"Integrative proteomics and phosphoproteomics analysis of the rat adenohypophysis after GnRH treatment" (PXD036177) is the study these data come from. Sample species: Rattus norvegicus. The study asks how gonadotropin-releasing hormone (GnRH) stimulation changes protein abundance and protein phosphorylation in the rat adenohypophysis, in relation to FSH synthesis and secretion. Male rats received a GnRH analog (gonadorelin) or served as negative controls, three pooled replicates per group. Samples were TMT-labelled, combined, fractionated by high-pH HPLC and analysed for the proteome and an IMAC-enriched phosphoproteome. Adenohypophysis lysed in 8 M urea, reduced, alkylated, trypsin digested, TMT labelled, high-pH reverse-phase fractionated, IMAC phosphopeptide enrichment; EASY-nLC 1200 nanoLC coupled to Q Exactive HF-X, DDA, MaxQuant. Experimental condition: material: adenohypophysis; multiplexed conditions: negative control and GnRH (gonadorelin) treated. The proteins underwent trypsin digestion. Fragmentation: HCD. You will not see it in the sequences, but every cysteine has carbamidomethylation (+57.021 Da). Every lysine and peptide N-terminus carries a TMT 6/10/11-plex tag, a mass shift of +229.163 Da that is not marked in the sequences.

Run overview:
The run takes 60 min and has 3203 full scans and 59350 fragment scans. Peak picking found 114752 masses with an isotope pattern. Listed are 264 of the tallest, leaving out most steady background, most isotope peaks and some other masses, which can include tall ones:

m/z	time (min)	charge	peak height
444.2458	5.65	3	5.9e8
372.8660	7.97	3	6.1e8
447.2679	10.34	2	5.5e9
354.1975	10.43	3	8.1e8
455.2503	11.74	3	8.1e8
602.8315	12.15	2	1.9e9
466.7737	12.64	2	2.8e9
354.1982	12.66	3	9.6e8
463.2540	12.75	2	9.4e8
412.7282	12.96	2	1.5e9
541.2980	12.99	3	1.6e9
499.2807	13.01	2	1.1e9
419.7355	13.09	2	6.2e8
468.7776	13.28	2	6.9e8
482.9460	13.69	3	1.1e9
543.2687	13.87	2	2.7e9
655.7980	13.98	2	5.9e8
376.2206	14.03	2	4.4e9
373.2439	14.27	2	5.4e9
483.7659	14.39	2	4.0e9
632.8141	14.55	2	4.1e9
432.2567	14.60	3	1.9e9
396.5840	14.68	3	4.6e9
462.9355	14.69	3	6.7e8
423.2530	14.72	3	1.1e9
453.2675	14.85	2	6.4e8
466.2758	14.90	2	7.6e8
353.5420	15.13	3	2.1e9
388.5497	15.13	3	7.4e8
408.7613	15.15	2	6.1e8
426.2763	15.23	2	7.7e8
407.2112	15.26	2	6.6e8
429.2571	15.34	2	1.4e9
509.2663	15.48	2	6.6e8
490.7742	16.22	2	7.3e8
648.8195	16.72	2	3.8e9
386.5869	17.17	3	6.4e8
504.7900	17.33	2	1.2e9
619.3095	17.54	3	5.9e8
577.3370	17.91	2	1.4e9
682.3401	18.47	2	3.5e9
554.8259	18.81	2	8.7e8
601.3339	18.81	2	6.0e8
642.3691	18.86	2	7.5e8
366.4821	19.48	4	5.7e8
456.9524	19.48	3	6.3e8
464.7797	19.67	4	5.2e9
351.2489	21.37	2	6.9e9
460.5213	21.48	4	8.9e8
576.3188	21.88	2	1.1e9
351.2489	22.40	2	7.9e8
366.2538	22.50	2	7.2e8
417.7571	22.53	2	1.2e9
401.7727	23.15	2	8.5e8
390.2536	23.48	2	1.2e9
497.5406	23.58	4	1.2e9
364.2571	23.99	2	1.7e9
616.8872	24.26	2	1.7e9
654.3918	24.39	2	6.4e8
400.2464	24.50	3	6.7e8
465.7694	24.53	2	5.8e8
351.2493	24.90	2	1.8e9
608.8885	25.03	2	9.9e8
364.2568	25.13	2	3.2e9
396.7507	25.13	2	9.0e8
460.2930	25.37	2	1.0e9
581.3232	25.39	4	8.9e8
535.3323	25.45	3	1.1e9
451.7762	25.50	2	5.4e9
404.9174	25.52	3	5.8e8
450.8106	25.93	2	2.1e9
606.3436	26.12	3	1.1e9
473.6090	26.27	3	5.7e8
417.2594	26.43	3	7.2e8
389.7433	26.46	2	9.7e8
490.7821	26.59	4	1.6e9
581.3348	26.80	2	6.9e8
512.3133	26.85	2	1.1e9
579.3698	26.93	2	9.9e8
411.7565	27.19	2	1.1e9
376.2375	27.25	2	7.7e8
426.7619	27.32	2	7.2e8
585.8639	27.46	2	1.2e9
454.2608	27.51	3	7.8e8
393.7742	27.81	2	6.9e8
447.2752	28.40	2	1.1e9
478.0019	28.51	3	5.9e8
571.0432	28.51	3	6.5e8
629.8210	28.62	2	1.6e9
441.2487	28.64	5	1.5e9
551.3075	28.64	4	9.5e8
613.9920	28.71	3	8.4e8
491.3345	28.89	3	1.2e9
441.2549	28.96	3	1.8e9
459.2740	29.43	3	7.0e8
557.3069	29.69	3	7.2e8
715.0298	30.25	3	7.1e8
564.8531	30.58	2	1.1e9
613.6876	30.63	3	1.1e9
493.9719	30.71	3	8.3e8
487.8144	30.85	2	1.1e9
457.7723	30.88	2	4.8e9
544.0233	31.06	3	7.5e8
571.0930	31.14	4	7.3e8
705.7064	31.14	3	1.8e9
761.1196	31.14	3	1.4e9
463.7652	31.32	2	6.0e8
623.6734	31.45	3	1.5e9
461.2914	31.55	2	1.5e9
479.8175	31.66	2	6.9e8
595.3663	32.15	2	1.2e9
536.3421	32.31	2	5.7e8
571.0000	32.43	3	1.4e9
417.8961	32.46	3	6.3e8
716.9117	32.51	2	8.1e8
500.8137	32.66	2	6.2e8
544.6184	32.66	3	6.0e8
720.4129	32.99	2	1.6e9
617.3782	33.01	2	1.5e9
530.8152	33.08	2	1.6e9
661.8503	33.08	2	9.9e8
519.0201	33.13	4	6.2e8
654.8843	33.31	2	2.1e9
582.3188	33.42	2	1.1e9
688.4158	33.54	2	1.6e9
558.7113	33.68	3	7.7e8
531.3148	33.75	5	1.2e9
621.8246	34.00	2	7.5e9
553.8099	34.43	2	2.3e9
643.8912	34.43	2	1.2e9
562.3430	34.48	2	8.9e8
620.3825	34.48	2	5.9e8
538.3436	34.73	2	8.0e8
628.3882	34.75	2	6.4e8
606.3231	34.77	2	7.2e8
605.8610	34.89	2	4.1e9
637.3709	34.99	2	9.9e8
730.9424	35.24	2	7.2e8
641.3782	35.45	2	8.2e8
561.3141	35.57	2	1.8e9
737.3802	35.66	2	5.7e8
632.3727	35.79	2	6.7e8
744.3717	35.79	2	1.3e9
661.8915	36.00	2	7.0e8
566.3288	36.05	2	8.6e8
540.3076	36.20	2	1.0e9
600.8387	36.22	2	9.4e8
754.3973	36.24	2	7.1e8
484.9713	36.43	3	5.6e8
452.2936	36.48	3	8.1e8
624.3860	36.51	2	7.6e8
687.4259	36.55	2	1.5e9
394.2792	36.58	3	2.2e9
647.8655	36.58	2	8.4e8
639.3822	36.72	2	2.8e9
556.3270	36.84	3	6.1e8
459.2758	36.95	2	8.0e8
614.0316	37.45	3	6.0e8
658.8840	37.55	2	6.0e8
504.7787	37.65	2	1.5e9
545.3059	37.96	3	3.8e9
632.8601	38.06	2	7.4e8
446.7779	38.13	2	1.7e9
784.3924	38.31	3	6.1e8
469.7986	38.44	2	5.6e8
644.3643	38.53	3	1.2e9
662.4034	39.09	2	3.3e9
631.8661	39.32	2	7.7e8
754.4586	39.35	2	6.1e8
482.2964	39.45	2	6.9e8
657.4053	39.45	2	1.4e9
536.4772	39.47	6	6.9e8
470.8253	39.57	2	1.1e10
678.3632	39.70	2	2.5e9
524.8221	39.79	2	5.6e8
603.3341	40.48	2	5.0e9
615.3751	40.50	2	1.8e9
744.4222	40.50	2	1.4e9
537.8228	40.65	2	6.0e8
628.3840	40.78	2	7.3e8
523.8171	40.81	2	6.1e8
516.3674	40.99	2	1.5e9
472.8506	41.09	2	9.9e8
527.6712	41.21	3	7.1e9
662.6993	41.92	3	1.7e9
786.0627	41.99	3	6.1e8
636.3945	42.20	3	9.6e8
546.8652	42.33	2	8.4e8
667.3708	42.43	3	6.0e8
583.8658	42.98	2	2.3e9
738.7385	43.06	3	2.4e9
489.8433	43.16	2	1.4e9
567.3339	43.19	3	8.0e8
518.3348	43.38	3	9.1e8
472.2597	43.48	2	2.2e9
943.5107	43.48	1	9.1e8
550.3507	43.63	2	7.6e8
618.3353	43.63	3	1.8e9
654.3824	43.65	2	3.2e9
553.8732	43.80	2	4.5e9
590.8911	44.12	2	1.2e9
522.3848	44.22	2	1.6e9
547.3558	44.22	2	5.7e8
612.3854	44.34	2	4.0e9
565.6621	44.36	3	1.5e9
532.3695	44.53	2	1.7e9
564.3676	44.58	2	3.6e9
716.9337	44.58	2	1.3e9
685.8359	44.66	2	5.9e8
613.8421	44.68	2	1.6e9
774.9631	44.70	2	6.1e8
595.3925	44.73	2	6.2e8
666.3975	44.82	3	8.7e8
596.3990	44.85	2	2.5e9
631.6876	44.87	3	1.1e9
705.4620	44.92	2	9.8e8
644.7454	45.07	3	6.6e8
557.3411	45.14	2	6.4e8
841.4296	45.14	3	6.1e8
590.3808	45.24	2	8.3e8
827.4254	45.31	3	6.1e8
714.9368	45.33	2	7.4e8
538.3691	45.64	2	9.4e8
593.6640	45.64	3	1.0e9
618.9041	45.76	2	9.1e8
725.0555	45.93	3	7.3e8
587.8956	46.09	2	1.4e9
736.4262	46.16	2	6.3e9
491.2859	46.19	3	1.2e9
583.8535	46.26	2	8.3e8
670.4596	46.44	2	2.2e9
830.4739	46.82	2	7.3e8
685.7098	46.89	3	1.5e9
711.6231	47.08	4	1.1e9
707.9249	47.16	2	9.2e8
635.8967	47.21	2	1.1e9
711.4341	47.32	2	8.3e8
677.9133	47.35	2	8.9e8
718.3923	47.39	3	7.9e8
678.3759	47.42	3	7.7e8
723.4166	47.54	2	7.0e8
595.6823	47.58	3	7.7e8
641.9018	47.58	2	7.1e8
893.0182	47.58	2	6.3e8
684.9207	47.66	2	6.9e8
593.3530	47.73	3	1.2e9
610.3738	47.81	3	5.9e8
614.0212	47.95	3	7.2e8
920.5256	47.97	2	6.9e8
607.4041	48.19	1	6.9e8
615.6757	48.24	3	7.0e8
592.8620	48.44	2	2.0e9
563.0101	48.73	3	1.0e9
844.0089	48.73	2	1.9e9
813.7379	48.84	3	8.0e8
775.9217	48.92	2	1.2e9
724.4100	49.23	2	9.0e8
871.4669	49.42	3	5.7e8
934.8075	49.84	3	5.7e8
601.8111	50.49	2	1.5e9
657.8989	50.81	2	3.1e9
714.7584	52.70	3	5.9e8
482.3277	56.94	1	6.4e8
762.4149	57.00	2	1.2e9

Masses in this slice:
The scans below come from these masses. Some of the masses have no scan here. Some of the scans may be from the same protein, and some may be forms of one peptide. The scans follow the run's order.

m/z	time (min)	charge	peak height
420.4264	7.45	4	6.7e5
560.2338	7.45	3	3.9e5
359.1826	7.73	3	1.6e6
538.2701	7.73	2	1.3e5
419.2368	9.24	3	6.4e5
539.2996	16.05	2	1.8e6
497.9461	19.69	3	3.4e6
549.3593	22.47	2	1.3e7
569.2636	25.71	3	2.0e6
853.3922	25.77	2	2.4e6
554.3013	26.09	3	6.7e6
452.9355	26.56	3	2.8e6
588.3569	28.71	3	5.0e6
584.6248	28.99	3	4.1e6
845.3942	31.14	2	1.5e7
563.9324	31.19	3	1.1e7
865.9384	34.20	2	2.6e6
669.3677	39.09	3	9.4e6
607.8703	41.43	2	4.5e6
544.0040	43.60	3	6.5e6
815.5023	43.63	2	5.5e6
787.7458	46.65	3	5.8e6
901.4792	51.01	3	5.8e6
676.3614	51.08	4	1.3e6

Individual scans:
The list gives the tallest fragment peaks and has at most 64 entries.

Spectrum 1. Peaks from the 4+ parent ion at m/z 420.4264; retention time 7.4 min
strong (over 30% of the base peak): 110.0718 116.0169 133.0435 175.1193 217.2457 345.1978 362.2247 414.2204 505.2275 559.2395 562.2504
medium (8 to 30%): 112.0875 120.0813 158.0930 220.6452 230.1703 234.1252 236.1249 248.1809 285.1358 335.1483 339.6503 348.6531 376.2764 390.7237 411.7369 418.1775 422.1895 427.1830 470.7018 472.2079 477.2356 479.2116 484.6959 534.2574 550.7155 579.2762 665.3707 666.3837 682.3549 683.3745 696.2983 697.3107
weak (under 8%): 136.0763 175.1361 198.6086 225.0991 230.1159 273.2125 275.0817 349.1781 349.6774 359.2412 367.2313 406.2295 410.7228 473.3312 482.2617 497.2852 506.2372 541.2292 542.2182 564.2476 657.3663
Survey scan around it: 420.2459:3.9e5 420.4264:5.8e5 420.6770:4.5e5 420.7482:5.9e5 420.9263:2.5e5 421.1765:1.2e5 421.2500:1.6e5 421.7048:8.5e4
Peak labels: 175.12 y1 +R; 335.15 y2 +C; 472.21 y3 +H; 559.24 y4 +S; 696.30 y5 +H; 348.65 y5++; 422.19 y6++ +F; 479.21 y7++ +N; 345.20 b1 +D; 505.23 b2 +C; 562.25 b3 +G; 158.09 y1-NH3; 541.23 y4-H2O; 542.22 y4-NH3; 339.65 y5-H2O++; 470.70 y7-NH3++; 550.72 y8-NH3++; 477.24 a2; 534.26 a3; 225.10 int(HS); 275.08 int(CN); 285.14 int(FH); 110.07 imm. H; 112.09 imm. R-NH3; 120.08 imm. F; 133.04 imm. C(cam); 230.17 whole tag
Matches:
* DCGCNFHSHCR | 99%
Source protein: Multiple epidermal growth factor-like domains protein 8 (Megf8, Q9QYP0)

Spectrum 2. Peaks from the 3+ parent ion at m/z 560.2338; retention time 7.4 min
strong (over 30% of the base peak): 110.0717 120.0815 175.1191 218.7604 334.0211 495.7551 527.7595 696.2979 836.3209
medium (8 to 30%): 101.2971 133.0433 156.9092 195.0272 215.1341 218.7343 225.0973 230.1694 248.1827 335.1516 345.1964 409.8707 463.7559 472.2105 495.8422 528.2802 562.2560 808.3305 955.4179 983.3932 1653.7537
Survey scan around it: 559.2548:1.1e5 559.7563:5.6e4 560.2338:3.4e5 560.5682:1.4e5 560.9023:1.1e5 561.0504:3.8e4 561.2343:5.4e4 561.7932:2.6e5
Same neutral mass as scan 1, at another charge and at about the same time. Recurring here: that scan's b1, b3, y1, y2, y3 and y5.
Peak labels: 175.12 y1 +R; 335.15 y2 +C; 472.21 y3 +H; 696.30 y5 +HS; 345.20 b1 +D; 562.26 b3 +CG; 836.32 b5 +CN; 983.39 b6 +F; 808.33 a5; 225.10 int(HS); 110.07 imm. H; 120.08 imm. F; 133.04 imm. C(cam); 230.17 whole tag
Matches:
* DCGCNFHSHCR | 99%
Source protein: Multiple epidermal growth factor-like domains protein 8 (Megf8, Q9QYP0)

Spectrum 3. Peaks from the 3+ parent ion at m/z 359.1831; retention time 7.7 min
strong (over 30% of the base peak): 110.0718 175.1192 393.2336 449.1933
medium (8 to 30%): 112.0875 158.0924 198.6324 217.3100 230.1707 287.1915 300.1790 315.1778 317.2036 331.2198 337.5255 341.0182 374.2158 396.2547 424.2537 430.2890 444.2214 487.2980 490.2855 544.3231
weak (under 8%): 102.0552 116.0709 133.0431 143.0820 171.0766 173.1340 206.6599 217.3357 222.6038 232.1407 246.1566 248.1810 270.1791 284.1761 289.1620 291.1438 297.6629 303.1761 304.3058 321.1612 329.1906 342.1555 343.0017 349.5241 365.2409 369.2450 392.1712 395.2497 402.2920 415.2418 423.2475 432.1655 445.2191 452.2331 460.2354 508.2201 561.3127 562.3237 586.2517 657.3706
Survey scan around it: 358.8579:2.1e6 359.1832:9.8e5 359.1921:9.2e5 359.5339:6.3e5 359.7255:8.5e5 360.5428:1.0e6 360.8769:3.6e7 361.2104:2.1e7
Peak labels: 175.12 y1 +R; 392.17 y3 +GC; 449.19 y4 +G; 586.25 y5 +H; 342.16 y6++ +P; 393.23 b1 +Y; 490.29 b2 +P; 158.09 y1-NH3; 432.17 y4-NH3; 365.24 a1; 110.07 imm. H; 112.09 imm. R-NH3; 133.04 imm. C(cam); 230.17 whole tag
Matches:
* YPHGGCR | 98%
Source protein: Multiple epidermal growth factor-like domains protein 8 (Megf8, Q9QYP0)

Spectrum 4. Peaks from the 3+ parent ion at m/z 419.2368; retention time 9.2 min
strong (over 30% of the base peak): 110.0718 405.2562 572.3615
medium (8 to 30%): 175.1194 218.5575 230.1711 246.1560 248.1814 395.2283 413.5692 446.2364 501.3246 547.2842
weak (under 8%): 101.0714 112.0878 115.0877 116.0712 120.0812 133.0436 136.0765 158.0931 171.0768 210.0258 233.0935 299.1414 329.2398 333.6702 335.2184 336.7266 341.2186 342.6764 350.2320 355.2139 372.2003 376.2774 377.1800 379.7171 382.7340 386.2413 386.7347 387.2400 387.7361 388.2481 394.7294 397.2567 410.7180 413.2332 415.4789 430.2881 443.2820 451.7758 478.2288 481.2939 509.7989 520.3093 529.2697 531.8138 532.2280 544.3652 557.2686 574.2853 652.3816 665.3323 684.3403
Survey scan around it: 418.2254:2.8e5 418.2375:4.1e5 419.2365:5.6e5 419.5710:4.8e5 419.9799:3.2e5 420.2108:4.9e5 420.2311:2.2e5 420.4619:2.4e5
Peak labels: 175.12 y1 +R; 246.16 y2 +A; 446.24 y4 +AE; 547.28 y5 +T; 684.34 y6 +H; 342.68 y6++; 329.24 b1 +V; 430.29 b2 +T; 501.32 b3 +A; 572.36 b4 +A; 355.21 b5++ +H; 158.09 y1-NH3; 529.27 y5-H2O; 333.67 y6-H2O++; 544.37 a4; 413.23 p-H2O+++; 110.07 imm. H; 112.09 imm. R-NH3; 230.17 whole tag; 413.57 p-H2O+++ iso1
Matches:
* VTAAHTAEAR | 99%
Source protein: Transcription factor E4F1 (E4f1, F1MAM9)

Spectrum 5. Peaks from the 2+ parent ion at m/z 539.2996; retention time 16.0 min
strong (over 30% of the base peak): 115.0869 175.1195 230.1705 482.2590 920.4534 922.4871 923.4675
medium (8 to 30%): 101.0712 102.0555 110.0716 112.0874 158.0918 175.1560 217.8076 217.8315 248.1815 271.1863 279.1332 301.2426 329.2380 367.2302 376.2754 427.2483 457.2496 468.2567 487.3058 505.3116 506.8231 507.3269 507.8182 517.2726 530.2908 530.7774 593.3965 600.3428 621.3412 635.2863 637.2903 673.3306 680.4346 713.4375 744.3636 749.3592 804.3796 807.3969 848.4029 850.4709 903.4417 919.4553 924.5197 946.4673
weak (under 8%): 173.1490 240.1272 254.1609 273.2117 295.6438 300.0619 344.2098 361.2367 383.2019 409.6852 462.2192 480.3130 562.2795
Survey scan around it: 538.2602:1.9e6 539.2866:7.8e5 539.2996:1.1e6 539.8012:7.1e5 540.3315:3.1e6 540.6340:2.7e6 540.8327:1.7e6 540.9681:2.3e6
Peak labels: none
Matches: unidentified

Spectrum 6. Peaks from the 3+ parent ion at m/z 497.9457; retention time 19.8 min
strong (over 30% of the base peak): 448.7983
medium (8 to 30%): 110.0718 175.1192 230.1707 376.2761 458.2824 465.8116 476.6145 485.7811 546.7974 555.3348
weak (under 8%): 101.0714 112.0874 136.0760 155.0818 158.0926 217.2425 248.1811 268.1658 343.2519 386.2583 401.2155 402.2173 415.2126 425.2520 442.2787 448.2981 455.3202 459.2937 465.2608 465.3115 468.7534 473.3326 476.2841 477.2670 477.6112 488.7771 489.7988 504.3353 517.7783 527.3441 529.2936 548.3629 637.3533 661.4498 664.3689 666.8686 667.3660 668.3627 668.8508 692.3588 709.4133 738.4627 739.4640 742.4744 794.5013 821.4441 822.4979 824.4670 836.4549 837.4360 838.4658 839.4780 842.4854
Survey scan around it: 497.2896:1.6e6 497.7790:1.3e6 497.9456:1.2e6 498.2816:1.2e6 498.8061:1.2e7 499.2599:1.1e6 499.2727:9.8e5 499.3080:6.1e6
Peak labels: none
Matches: unidentified

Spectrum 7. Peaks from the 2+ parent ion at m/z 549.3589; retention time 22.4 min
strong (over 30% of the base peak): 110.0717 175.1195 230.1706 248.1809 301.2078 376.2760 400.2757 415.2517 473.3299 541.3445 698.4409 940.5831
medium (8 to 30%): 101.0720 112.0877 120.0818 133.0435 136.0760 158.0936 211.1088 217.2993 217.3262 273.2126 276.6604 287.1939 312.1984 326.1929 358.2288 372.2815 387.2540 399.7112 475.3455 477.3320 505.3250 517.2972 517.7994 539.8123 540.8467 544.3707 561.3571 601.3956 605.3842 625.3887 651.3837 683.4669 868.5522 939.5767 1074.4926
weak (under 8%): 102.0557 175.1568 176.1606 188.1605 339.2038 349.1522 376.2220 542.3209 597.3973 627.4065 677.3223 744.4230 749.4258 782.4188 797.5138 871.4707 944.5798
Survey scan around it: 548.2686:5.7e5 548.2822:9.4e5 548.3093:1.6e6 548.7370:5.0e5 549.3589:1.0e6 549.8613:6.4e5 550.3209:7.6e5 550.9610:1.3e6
Peak labels: 376.28 y1 +K; 473.33 y2 +P; 627.41 y4 +GP; 797.51 y6 +GL; 301.21 b1 +A; 358.23 b2 +G; 625.39 b5 +LGP; 273.21 a1; 597.40 a5; 540.85 p-NH3++; 230.17 whole tag
Matches:
* AGLGPPK | 95%
Source protein: MAX network transcriptional repressor (Mnt, A0ABK0M8B1)

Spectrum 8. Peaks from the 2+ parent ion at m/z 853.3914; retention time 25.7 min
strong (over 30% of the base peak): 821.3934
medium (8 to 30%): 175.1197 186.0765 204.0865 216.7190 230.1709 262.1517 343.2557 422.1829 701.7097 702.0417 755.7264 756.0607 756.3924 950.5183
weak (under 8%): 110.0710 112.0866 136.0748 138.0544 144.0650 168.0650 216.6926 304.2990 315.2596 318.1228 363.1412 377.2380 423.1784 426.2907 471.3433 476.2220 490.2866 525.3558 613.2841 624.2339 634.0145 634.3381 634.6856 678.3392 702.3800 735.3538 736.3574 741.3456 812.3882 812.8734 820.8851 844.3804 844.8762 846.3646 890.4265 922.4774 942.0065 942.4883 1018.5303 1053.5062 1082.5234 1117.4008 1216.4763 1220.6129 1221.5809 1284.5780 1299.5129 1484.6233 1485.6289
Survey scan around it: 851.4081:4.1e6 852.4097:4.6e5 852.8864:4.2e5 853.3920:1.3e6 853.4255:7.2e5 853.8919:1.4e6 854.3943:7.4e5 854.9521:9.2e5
Peak labels: 175.12 y1 +R; 422.18 y3 +SC; 624.23 y5 +SD; 1117.40 y9; 1216.48 y10 +V; 343.26 b1 +L; 490.29 b2 +M[+15.9949]; 1082.52 b7; 1284.58 b9 +SD; 318.12 y2-NH3; 1299.51 y11-CH4SO; 525.36 b3-CH4SO; 1018.53 b7-CH4SO; 315.26 a1; 844.38 p-H2O++; 844.88 p-NH3++; 112.09 imm. R-NH3; 136.07 imm. Y
Matches:
* LM[+15.9949]VYNSESDSCR | 99%
Source protein: Golgi reassembly-stacking protein 1 (Gorasp1, O35254)

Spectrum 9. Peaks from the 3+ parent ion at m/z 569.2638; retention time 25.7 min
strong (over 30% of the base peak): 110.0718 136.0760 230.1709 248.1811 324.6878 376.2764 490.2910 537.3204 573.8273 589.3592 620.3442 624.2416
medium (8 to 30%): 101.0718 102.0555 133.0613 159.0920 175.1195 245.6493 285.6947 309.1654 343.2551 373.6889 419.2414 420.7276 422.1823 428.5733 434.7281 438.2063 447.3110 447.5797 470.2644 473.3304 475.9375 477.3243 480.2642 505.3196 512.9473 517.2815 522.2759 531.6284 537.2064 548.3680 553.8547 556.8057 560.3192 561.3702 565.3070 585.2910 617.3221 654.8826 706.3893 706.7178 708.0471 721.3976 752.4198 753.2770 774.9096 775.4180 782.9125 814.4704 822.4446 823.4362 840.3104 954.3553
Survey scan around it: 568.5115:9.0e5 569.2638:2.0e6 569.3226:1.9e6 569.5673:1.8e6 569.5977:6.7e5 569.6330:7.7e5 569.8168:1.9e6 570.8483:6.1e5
Same neutral mass as scan 8, in a different charge state and at about the same time. The peaks in common include scan 8's b1, b2, y1, y3 and y5.
Peak labels: 175.12 y1 +R; 422.18 y3 +SC; 537.21 y4 +D; 624.24 y5 +S; 753.28 y6 +E; 840.31 y7 +S; 954.36 y8 +N; 343.26 b1 +L; 490.29 b2 +M[+15.9949]; 589.36 b3 +V; 752.42 b4 +Y; 561.37 a3; 102.06 imm. E; 136.08 imm. Y; 230.17 whole tag
Matches:
* LM[+15.9949]VYNSESDSCR | 99%
Source protein: Golgi reassembly-stacking protein 1 (Gorasp1, O35254)

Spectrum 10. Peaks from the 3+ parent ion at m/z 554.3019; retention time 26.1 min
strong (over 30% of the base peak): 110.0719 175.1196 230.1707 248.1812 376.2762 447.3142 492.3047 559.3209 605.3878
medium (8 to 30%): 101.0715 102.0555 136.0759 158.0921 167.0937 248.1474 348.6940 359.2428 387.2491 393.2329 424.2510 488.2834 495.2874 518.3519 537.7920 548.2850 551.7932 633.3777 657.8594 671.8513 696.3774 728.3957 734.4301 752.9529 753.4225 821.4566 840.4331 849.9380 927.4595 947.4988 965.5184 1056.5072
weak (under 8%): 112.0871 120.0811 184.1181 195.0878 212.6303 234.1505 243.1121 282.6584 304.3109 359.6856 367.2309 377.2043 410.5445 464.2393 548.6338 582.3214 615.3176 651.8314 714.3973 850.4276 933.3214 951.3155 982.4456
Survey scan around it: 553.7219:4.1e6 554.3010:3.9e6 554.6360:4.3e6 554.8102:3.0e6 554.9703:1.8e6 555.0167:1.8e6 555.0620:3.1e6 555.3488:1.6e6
Peak labels: 175.12 y1 +R; 359.24 y3 +LA; 488.28 y4 +E; 559.32 y5 +A; 696.38 y6 +H; 348.69 y6++; 377.20 y7++ +G; 840.43 y8 +S; 927.46 y9 +S; 464.24 y9++; 1056.51 y10 +E; 393.23 b1 +Y; 492.30 b2 +V; 605.39 b3 +I; 734.43 b4 +E; 821.46 b5 +S; 965.52 b7 +SG; 551.79 b8++ +H; 651.83 b10++ +AE; 158.09 y1-NH3; 947.50 b7-H2O; 167.09 int(GH-CO); 195.09 int(GH); 102.06 imm. E; 110.07 imm. H; 112.09 imm. R-NH3; 136.08 imm. Y; 230.17 whole tag
Matches:
* YVIESSGHAELAR | 99%
Source protein: Synaptopodin (Synpo, Q9Z327)

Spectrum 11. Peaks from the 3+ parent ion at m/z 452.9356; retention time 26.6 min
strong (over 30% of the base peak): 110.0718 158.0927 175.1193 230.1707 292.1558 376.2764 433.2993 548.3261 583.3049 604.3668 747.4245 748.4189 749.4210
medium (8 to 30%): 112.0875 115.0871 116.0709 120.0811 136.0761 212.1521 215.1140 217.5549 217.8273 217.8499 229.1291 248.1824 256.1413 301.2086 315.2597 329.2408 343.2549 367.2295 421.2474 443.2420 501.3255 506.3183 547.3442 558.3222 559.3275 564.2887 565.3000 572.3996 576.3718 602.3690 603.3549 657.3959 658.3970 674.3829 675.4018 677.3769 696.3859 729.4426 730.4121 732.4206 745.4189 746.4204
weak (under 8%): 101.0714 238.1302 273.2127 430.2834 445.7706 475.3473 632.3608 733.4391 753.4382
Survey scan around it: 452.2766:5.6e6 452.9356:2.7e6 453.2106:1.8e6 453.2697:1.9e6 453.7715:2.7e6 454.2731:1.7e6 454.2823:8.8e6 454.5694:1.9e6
Peak labels: 376.28 y1 +K; 433.30 y2 +G; 548.33 y3 +D; 367.23 b1 +H; 583.30 b3 +TD; 292.16 b3++; 696.39 b4 +L; 565.30 b3-H2O; 110.07 imm. H; 230.17 whole tag
Matches:
* HTDLLDGK | 99%
Source protein: Histone-lysine N-methyltransferase 2B (Kmt2b, A0A0G2K1E3)

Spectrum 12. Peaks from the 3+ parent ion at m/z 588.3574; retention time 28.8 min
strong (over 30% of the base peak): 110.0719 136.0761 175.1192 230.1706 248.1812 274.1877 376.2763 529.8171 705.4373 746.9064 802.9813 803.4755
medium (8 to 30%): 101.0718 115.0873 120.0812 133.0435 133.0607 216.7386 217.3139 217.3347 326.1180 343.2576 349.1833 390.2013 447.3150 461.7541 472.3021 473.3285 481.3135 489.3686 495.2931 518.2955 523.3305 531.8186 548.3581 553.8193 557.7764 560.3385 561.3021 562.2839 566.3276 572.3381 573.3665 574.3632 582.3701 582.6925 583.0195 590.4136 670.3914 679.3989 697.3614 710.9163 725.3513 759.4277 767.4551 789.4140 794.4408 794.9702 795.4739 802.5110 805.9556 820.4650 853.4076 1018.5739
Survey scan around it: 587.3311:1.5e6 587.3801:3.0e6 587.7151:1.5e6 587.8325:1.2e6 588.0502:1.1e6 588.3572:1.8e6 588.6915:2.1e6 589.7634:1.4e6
Peak labels: 376.28 y1 +K; 489.37 y2 +L; 590.41 y3 +T; 705.44 y4 +D; 820.47 y5 +N[+0.9840]; 710.92 y8++ +NKE; 343.26 b1 +L; 472.30 b4++ +NKE; 529.82 b5++ +N[+0.9840]; 230.17 whole tag
Matches:
* LNKEN[+0.9840]DTLK | 99%
Source protein: Golgi reassembly-stacking protein 1 (Gorasp1, O35254)

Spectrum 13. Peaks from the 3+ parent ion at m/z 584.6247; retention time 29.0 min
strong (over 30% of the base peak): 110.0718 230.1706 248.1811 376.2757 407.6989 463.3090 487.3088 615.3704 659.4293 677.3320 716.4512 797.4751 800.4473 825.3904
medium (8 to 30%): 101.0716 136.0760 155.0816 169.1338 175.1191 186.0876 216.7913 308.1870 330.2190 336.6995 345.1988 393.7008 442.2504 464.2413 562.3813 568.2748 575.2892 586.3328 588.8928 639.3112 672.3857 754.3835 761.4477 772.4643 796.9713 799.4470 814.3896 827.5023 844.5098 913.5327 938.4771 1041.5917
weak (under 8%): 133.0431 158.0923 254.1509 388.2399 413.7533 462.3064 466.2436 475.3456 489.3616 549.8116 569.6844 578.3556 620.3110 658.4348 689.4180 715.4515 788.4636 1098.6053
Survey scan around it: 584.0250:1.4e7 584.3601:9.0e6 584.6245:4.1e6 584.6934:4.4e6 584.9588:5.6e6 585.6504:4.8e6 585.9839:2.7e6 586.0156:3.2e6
Peak labels: 175.12 y1 +R; 568.27 y4 +YTE; 639.31 y5 +A; 825.39 y6 +W; 938.48 y7 +L; 345.20 b1 +D; 620.31 b4 +SST; 677.33 b5 +G; 814.39 b6 +H; 407.70 b6++; 464.24 b7++ +L; 158.09 y1-NH3; 110.07 imm. H; 136.08 imm. Y; 230.17 whole tag
Matches:
* DSSTGHLWAYTER | 99%
Source protein: Vacuolar protein sorting-associated protein 18 homolog (Vps18, F7F0E9)

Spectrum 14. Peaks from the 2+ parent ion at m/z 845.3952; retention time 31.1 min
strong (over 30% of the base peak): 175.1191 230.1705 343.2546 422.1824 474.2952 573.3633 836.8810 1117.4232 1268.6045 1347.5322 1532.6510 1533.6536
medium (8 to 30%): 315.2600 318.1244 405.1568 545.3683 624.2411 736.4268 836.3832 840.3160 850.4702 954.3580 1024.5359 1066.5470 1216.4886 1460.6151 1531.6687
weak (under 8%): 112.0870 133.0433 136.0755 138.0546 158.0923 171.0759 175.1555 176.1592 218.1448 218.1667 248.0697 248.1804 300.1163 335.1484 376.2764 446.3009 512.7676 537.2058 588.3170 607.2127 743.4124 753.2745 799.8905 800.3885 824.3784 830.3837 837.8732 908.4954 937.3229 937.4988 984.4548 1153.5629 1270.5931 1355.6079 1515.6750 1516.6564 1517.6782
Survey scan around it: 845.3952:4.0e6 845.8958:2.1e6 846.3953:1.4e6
Against scan 8, the neutral mass is about 15.99 Da lighter. Shared peaks include scan 8's b1, y1, y3, y5, y9 and y10. Shifted by that mass: that scan's b2 to 474.30, b7 to 1066.55, b9 to 1268.60.
Peak labels: 175.12 y1 +R; 335.15 y2 +C; 422.18 y3 +S; 537.21 y4 +D; 624.24 y5 +S; 840.32 y7 +SE; 954.36 y8 +N; 1117.42 y9 +Y; 1216.49 y10 +V; 1347.53 y11 +M; 343.25 b1 +L; 474.30 b2 +M; 573.36 b3 +V; 736.43 b4 +Y; 850.47 b5 +N; 937.50 b6 +S; 1066.55 b7 +E; 1268.60 b9 +SD; 1515.68 b11 +SC; 158.09 y1-NH3; 318.12 y2-NH3; 405.16 y3-NH3; 607.21 y5-NH3; 315.26 a1; 446.30 a2; 545.37 a3; 836.38 p-H2O++; 836.88 p-NH3++; 248.07 int(SC); 112.09 imm. R-NH3; 133.04 imm. C(cam); 136.08 imm. Y; 230.17 whole tag
Matches:
* LMVYNSESDSCR | 99%
Source protein: Golgi reassembly-stacking protein 1 (Gorasp1, O35254)

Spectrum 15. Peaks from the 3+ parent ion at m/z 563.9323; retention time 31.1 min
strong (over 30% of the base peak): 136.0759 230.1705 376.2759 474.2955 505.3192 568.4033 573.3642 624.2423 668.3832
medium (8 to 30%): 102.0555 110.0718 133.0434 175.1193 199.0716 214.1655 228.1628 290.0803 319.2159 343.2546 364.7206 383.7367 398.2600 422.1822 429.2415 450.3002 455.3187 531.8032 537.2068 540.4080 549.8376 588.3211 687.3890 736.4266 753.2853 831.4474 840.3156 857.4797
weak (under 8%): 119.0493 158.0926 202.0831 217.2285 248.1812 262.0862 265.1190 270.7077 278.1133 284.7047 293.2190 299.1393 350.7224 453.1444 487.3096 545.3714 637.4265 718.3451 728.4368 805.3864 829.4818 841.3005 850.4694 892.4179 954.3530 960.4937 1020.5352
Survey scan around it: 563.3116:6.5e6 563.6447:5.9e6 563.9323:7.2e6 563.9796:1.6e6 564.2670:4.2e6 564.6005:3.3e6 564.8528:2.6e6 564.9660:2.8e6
Same neutral mass as scan 14, at another charge and at about the same time. The peaks in common include scan 14's b4, b5, y1, y3, y4, y5, y7 and y8.
Peak labels: 175.12 y1 +R; 422.18 y3 +SC; 537.21 y4 +D; 624.24 y5 +S; 753.29 y6 +E; 840.32 y7 +S; 954.35 y8 +N; 343.25 b1 +L; 474.30 b2 +M; 573.36 b3 +V; 736.43 b4 +Y; 850.47 b5 +N; 158.09 y1-NH3; 545.37 a3; 102.06 imm. E; 133.04 imm. C(cam); 136.08 imm. Y; 230.17 whole tag
Matches:
* LMVYNSESDSCR | 99%
Source protein: Golgi reassembly-stacking protein 1 (Gorasp1, O35254)

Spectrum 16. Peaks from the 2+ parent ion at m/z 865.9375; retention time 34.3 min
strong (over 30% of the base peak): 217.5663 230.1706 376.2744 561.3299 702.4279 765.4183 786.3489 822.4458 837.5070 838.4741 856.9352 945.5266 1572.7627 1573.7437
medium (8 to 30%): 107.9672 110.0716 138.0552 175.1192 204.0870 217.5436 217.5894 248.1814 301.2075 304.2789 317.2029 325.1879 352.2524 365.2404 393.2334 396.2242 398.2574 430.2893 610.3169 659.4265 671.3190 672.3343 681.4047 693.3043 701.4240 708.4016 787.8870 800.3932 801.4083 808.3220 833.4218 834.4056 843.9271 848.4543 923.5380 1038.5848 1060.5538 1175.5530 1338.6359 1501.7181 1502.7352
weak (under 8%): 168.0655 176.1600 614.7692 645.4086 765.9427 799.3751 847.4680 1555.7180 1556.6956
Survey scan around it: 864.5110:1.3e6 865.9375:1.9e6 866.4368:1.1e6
Peak labels: 376.27 y1 +K; 659.43 y4 +PSV; 923.54 y6 +TY; 1060.55 y7 +D[+21.9819]; 1175.55 y8 +D; 1338.64 y9 +Y; 393.23 b1 +Y; 671.32 b3 +YD; 808.32 b4 +D[+21.9819]; 365.24 a1; 856.94 p-H2O++; 230.17 whole tag
Matches:
* YYDDTYPSVK, carrying a sodium ion in place of a proton (+21.982 Da) at an undetermined site | 90%
Source protein: Coatomer subunit zeta (Copz1, A0A8I6GK73)

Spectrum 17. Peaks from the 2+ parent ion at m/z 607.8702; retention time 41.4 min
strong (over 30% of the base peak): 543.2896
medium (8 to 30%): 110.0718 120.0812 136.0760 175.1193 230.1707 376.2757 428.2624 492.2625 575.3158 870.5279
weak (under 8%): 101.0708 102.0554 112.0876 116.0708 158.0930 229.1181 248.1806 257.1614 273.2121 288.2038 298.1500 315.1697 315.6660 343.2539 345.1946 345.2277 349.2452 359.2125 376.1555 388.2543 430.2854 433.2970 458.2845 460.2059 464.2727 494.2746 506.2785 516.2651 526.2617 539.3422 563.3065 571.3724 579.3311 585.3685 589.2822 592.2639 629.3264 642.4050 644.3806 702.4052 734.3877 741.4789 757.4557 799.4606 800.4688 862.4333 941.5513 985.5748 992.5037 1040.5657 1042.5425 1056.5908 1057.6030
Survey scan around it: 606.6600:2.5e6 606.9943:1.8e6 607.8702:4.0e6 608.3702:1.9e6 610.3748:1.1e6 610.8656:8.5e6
Peak labels: 175.12 y1 +R; 345.23 y3 +AV; 644.38 y6 +AVE; 757.46 y7 +L; 345.19 b1 +D; 458.28 b2 +L; 571.37 b3 +L; 642.41 b4 +A; 741.48 b5 +V; 870.53 b6 +E; 941.55 b7 +A; 158.09 y1-NH3; 257.16 y2-NH3; 430.29 a2; 102.06 imm. E; 112.09 imm. R-NH3; 230.17 whole tag
Matches:
* DLLAVEAVR | 99%
Source protein: Rho guanine nucleotide exchange factor 40 (Arhgef40, A0A8I5ZUE2)

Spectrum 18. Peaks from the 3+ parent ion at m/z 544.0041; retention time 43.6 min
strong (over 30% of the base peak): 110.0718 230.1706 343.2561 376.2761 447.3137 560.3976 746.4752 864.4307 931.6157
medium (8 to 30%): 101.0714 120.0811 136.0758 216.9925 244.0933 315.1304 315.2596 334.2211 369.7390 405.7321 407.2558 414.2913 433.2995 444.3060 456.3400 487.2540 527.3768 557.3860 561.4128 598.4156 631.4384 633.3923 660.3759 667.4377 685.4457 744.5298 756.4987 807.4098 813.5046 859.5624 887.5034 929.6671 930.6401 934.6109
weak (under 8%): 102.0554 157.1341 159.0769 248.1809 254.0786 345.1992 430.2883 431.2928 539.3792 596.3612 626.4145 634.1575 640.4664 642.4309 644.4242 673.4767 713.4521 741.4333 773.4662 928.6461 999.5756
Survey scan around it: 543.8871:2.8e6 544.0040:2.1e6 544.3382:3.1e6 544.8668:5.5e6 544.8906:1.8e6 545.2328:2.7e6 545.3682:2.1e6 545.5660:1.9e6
Peak labels: 376.28 y1 +K; 447.31 y2 +A; 560.40 y3 +L; 631.44 y4 +A; 414.29 b2 +AL; 527.38 b3 +I; 598.42 b4 +A; 685.45 b5 +S; 813.50 b7 +AG; 999.58 b9 +AD; 430.29 y2-NH3; 667.44 b5-H2O; 244.09 int(GAD); 315.13 int(AGAD); 230.17 whole tag
Matches:
* ALIASAGADALAK | 98%
Source protein: Striatin 4 (Strn4, A0A8I6AK86)

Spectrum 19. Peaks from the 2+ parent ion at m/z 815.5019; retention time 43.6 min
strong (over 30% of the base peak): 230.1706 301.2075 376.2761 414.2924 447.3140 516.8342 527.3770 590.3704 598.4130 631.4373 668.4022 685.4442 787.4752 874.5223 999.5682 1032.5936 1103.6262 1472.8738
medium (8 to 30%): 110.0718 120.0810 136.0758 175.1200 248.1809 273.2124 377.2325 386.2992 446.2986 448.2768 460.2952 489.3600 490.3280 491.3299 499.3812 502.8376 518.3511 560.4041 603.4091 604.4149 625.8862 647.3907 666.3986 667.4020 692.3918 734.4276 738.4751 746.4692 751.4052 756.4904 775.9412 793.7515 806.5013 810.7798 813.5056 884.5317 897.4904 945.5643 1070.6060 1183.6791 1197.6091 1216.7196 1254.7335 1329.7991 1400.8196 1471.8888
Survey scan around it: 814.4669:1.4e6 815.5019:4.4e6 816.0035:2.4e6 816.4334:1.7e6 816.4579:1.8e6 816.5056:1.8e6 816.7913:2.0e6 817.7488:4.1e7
The same neutral mass as scan 18, at another charge and at about the same time. Recurring here: that scan's b4, b5, b7, b9, y1, y2, y3 and y4.
Peak labels: 376.28 y1 +K; 447.31 y2 +A; 560.40 y3 +L; 631.44 y4 +A; 746.47 y5 +D; 874.52 y7 +GA; 945.56 y8 +A; 1032.59 y9 +S; 1103.63 y10 +A; 1216.72 y11 +I; 1329.80 y12 +L; 301.21 b1 +A; 414.29 b2 +L; 527.38 b3 +I; 598.41 b4 +A; 685.44 b5 +S; 756.49 b6 +A; 813.51 b7 +G; 884.53 b8 +A; 999.57 b9 +D; 1070.61 b10 +A; 1183.68 b11 +L; 1254.73 b12 +A; 738.48 b6-H2O; 273.21 a1; 386.30 a2; 499.38 a3; 806.50 p-H2O++; 230.17 whole tag
Matches:
* ALIASAGADALAK | 99%
Source protein: Striatin 4 (Strn4, A0A8I6AK86)

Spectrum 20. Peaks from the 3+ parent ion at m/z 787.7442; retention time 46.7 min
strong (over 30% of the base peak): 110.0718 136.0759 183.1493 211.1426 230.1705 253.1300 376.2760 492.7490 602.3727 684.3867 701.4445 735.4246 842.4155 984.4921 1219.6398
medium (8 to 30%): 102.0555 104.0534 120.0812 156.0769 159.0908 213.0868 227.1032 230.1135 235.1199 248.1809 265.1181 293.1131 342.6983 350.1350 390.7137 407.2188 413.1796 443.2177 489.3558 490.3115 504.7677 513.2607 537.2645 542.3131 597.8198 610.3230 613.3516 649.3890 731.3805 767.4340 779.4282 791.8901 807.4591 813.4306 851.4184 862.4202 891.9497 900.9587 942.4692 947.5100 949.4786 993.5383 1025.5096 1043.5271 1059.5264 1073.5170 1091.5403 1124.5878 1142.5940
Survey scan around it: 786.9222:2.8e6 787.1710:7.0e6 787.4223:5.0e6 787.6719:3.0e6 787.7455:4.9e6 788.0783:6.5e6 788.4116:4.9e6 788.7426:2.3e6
Peak labels: 376.28 y1 +K; 489.36 y2 +L; 649.39 y3 +C; 807.46 y5 +AS; 993.54 y6 +W; 1219.64 y8 +PE; 610.32 y8++; 542.31 b4; 613.35 b5 +A; 684.39 b6 +A; 813.43 b7 +E; 942.47 b8 +E; 1043.53 b9 +T; 1142.59 b10 +V; 1025.51 b9-H2O; 1124.59 b10-H2O; 413.18 int(PEW); 102.06 imm. E; 159.09 imm. W; 230.17 whole tag
Matches:
* SGPAAAEETVPEWASCLK | 99%
Source protein: Synaptopodin (Synpo, Q9Z327)

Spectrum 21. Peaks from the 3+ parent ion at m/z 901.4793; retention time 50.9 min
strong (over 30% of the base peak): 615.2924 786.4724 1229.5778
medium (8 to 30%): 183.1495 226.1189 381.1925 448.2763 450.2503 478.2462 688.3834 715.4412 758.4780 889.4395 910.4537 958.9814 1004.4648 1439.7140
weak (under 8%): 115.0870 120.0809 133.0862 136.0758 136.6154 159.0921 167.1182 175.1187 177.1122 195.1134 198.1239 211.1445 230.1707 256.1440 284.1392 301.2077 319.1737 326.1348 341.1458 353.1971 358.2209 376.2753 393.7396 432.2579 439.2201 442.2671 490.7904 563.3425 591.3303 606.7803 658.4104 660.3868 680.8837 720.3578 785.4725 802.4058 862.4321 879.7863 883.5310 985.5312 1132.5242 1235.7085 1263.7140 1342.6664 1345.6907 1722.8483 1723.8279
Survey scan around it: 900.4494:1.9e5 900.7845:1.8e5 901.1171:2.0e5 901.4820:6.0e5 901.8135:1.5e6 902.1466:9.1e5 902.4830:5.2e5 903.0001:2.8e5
Peak labels: 175.12 y1 +R; 319.17 y3 +GS; 432.26 y4 +L; 802.41 y8; 889.44 y9 +S; 1004.46 y10 +D; 1132.52 y11 +Q; 1229.58 y12 +P; 615.29 y12++; 1342.67 y13 +I; 1439.71 y14 +P; 720.36 y14++; 1722.85 y16 +PW; 910.45 y17++ +P; 958.98 y18++ +P; 301.21 b1 +A; 448.28 b2 +F; 658.41 b4 +PL; 715.44 b5 +G; 786.47 b6 +A; 883.53 b7 +P; 1263.71 b10 +PPW; 606.78 y12-NH3++; 758.48 a6; 1235.71 a10; 167.12 int(PP-CO); 183.15 int(PL-CO); 195.11 int(PP); 198.12 int(PQ-CO); 211.14 int(PL); 226.12 int(PQ); 256.14 int(PW-CO); 284.14 int(PW); 341.15 int(PQD); 381.19 int(PPW); 478.25 int(PPPW); 591.33 int(PPWPI); 688.38 int(PPPWPI); 120.08 imm. F; 159.09 imm. W; 230.17 whole tag
Matches:
* AFPLGAPPPWPIPQDSSGPELGSR | 99%
Source protein: Golgi reassembly-stacking protein 1 (Gorasp1, O35254)

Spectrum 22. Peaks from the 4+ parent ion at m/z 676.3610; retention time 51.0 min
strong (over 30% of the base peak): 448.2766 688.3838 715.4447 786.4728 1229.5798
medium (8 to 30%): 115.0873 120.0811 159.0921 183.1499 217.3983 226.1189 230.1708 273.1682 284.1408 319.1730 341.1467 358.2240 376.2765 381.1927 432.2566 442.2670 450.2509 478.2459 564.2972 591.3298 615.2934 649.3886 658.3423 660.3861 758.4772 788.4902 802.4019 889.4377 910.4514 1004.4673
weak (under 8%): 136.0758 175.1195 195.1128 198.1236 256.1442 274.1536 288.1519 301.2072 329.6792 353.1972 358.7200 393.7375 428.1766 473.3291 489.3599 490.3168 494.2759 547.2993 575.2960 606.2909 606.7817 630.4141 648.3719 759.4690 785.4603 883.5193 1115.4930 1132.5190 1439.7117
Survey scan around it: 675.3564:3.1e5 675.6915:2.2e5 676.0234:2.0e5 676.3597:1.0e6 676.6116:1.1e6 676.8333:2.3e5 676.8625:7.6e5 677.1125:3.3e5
Same neutral mass as scan 21, at another charge and at about the same time. The peaks in common include that scan's y8, y9, y10, y11, y12, y12++, y14 and y17++.
Peak labels: 175.12 y1 +R; 319.17 y3 +GS; 432.26 y4 +L; 658.34 y6 +PE; 329.68 y6++; 802.40 y8 +SG; 889.44 y9 +S; 1004.47 y10 +D; 1132.52 y11 +Q; 1229.58 y12 +P; 615.29 y12++; 1439.71 y14 +PI; 910.45 y17++ +PPW; 301.21 b1 +A; 448.28 b2 +F; 715.44 b5 +PLG; 786.47 b6 +A; 883.52 b7 +P; 1115.49 y11-NH3; 606.29 y12-H2O++; 606.78 y12-NH3++; 758.48 a6; 195.11 int(PP); 198.12 int(PQ-CO); 226.12 int(PQ); 256.14 int(PW-CO); 284.14 int(PW); 341.15 int(PQD); 381.19 int(PPW); 428.18 int(PQDS); 478.25 int(PPPW); 494.28 int(PWPI); 575.30 int(PPPWP); 591.33 int(PPWPI); 688.38 int(PPPWPI); 120.08 imm. F; 159.09 imm. W; 230.17 whole tag
Matches:
* AFPLGAPPPWPIPQDSSGPELGSR | 99%
Source protein: Golgi reassembly-stacking protein 1 (Gorasp1, O35254)

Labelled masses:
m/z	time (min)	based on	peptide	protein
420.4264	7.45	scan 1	DCGCNFHSHCR	Megf8
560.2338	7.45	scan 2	DCGCNFHSHCR	Megf8
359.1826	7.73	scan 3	YPHGGCR	Megf8
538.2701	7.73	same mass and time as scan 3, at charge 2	YPHGGCR	Megf8
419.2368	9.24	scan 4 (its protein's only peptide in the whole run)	VTAAHTAEAR	E4f1 (rests on one peptide)
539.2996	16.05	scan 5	unassigned	-
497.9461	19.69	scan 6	unassigned	-
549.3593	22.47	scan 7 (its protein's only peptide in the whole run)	AGLGPPK	Mnt (rests on one peptide)
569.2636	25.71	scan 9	LM[+15.9949]VYNSESDSCR	Gorasp1
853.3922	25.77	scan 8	LM[+15.9949]VYNSESDSCR	Gorasp1
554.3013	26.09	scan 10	YVIESSGHAELAR	Synpo
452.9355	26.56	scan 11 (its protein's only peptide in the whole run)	HTDLLDGK	Kmt2b (rests on one peptide)
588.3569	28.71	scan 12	LNKEN[+0.9840]DTLK	Gorasp1
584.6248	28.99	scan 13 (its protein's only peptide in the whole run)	DSSTGHLWAYTER	Vps18 (rests on one peptide)
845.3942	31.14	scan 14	LMVYNSESDSCR	Gorasp1
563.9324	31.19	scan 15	LMVYNSESDSCR	Gorasp1
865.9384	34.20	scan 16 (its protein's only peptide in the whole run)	YYDDTYPSVK and a sodium ion in place of a proton (+21.982 Da), position not fixed by the fragments	Copz1 (rests on one peptide)
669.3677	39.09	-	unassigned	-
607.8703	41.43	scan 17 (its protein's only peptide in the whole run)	DLLAVEAVR	Arhgef40 (rests on one peptide)
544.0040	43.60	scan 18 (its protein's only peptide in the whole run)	ALIASAGADALAK	Strn4 (rests on one peptide)
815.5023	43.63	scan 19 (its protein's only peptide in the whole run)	ALIASAGADALAK	Strn4 (rests on one peptide)
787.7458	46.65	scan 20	SGPAAAEETVPEWASCLK	Synpo
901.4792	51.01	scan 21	AFPLGAPPPWPIPQDSSGPELGSR	Gorasp1
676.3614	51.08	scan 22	AFPLGAPPPWPIPQDSSGPELGSR	Gorasp1

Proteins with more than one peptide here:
- Scans 1, 2 and 3: 2 peptides of Multiple epidermal growth factor-like domains protein 8 (Megf8, Q9QYP0). These scans cover residues 985-991 and 1162-1172 of its 2788 residues.
- Scans 8, 9, 12, 14, 15, 21 and 22: 3 peptides of Golgi reassembly-stacking protein 1 (Gorasp1, O35254). These scans cover residues 47-55, 162-173 and 229-252 of its 451 residues.
- Scans 10 and 20: 2 peptides of Synaptopodin (Synpo, Q9Z327). These scans cover residues 673-690 and 727-739 of its 931 residues.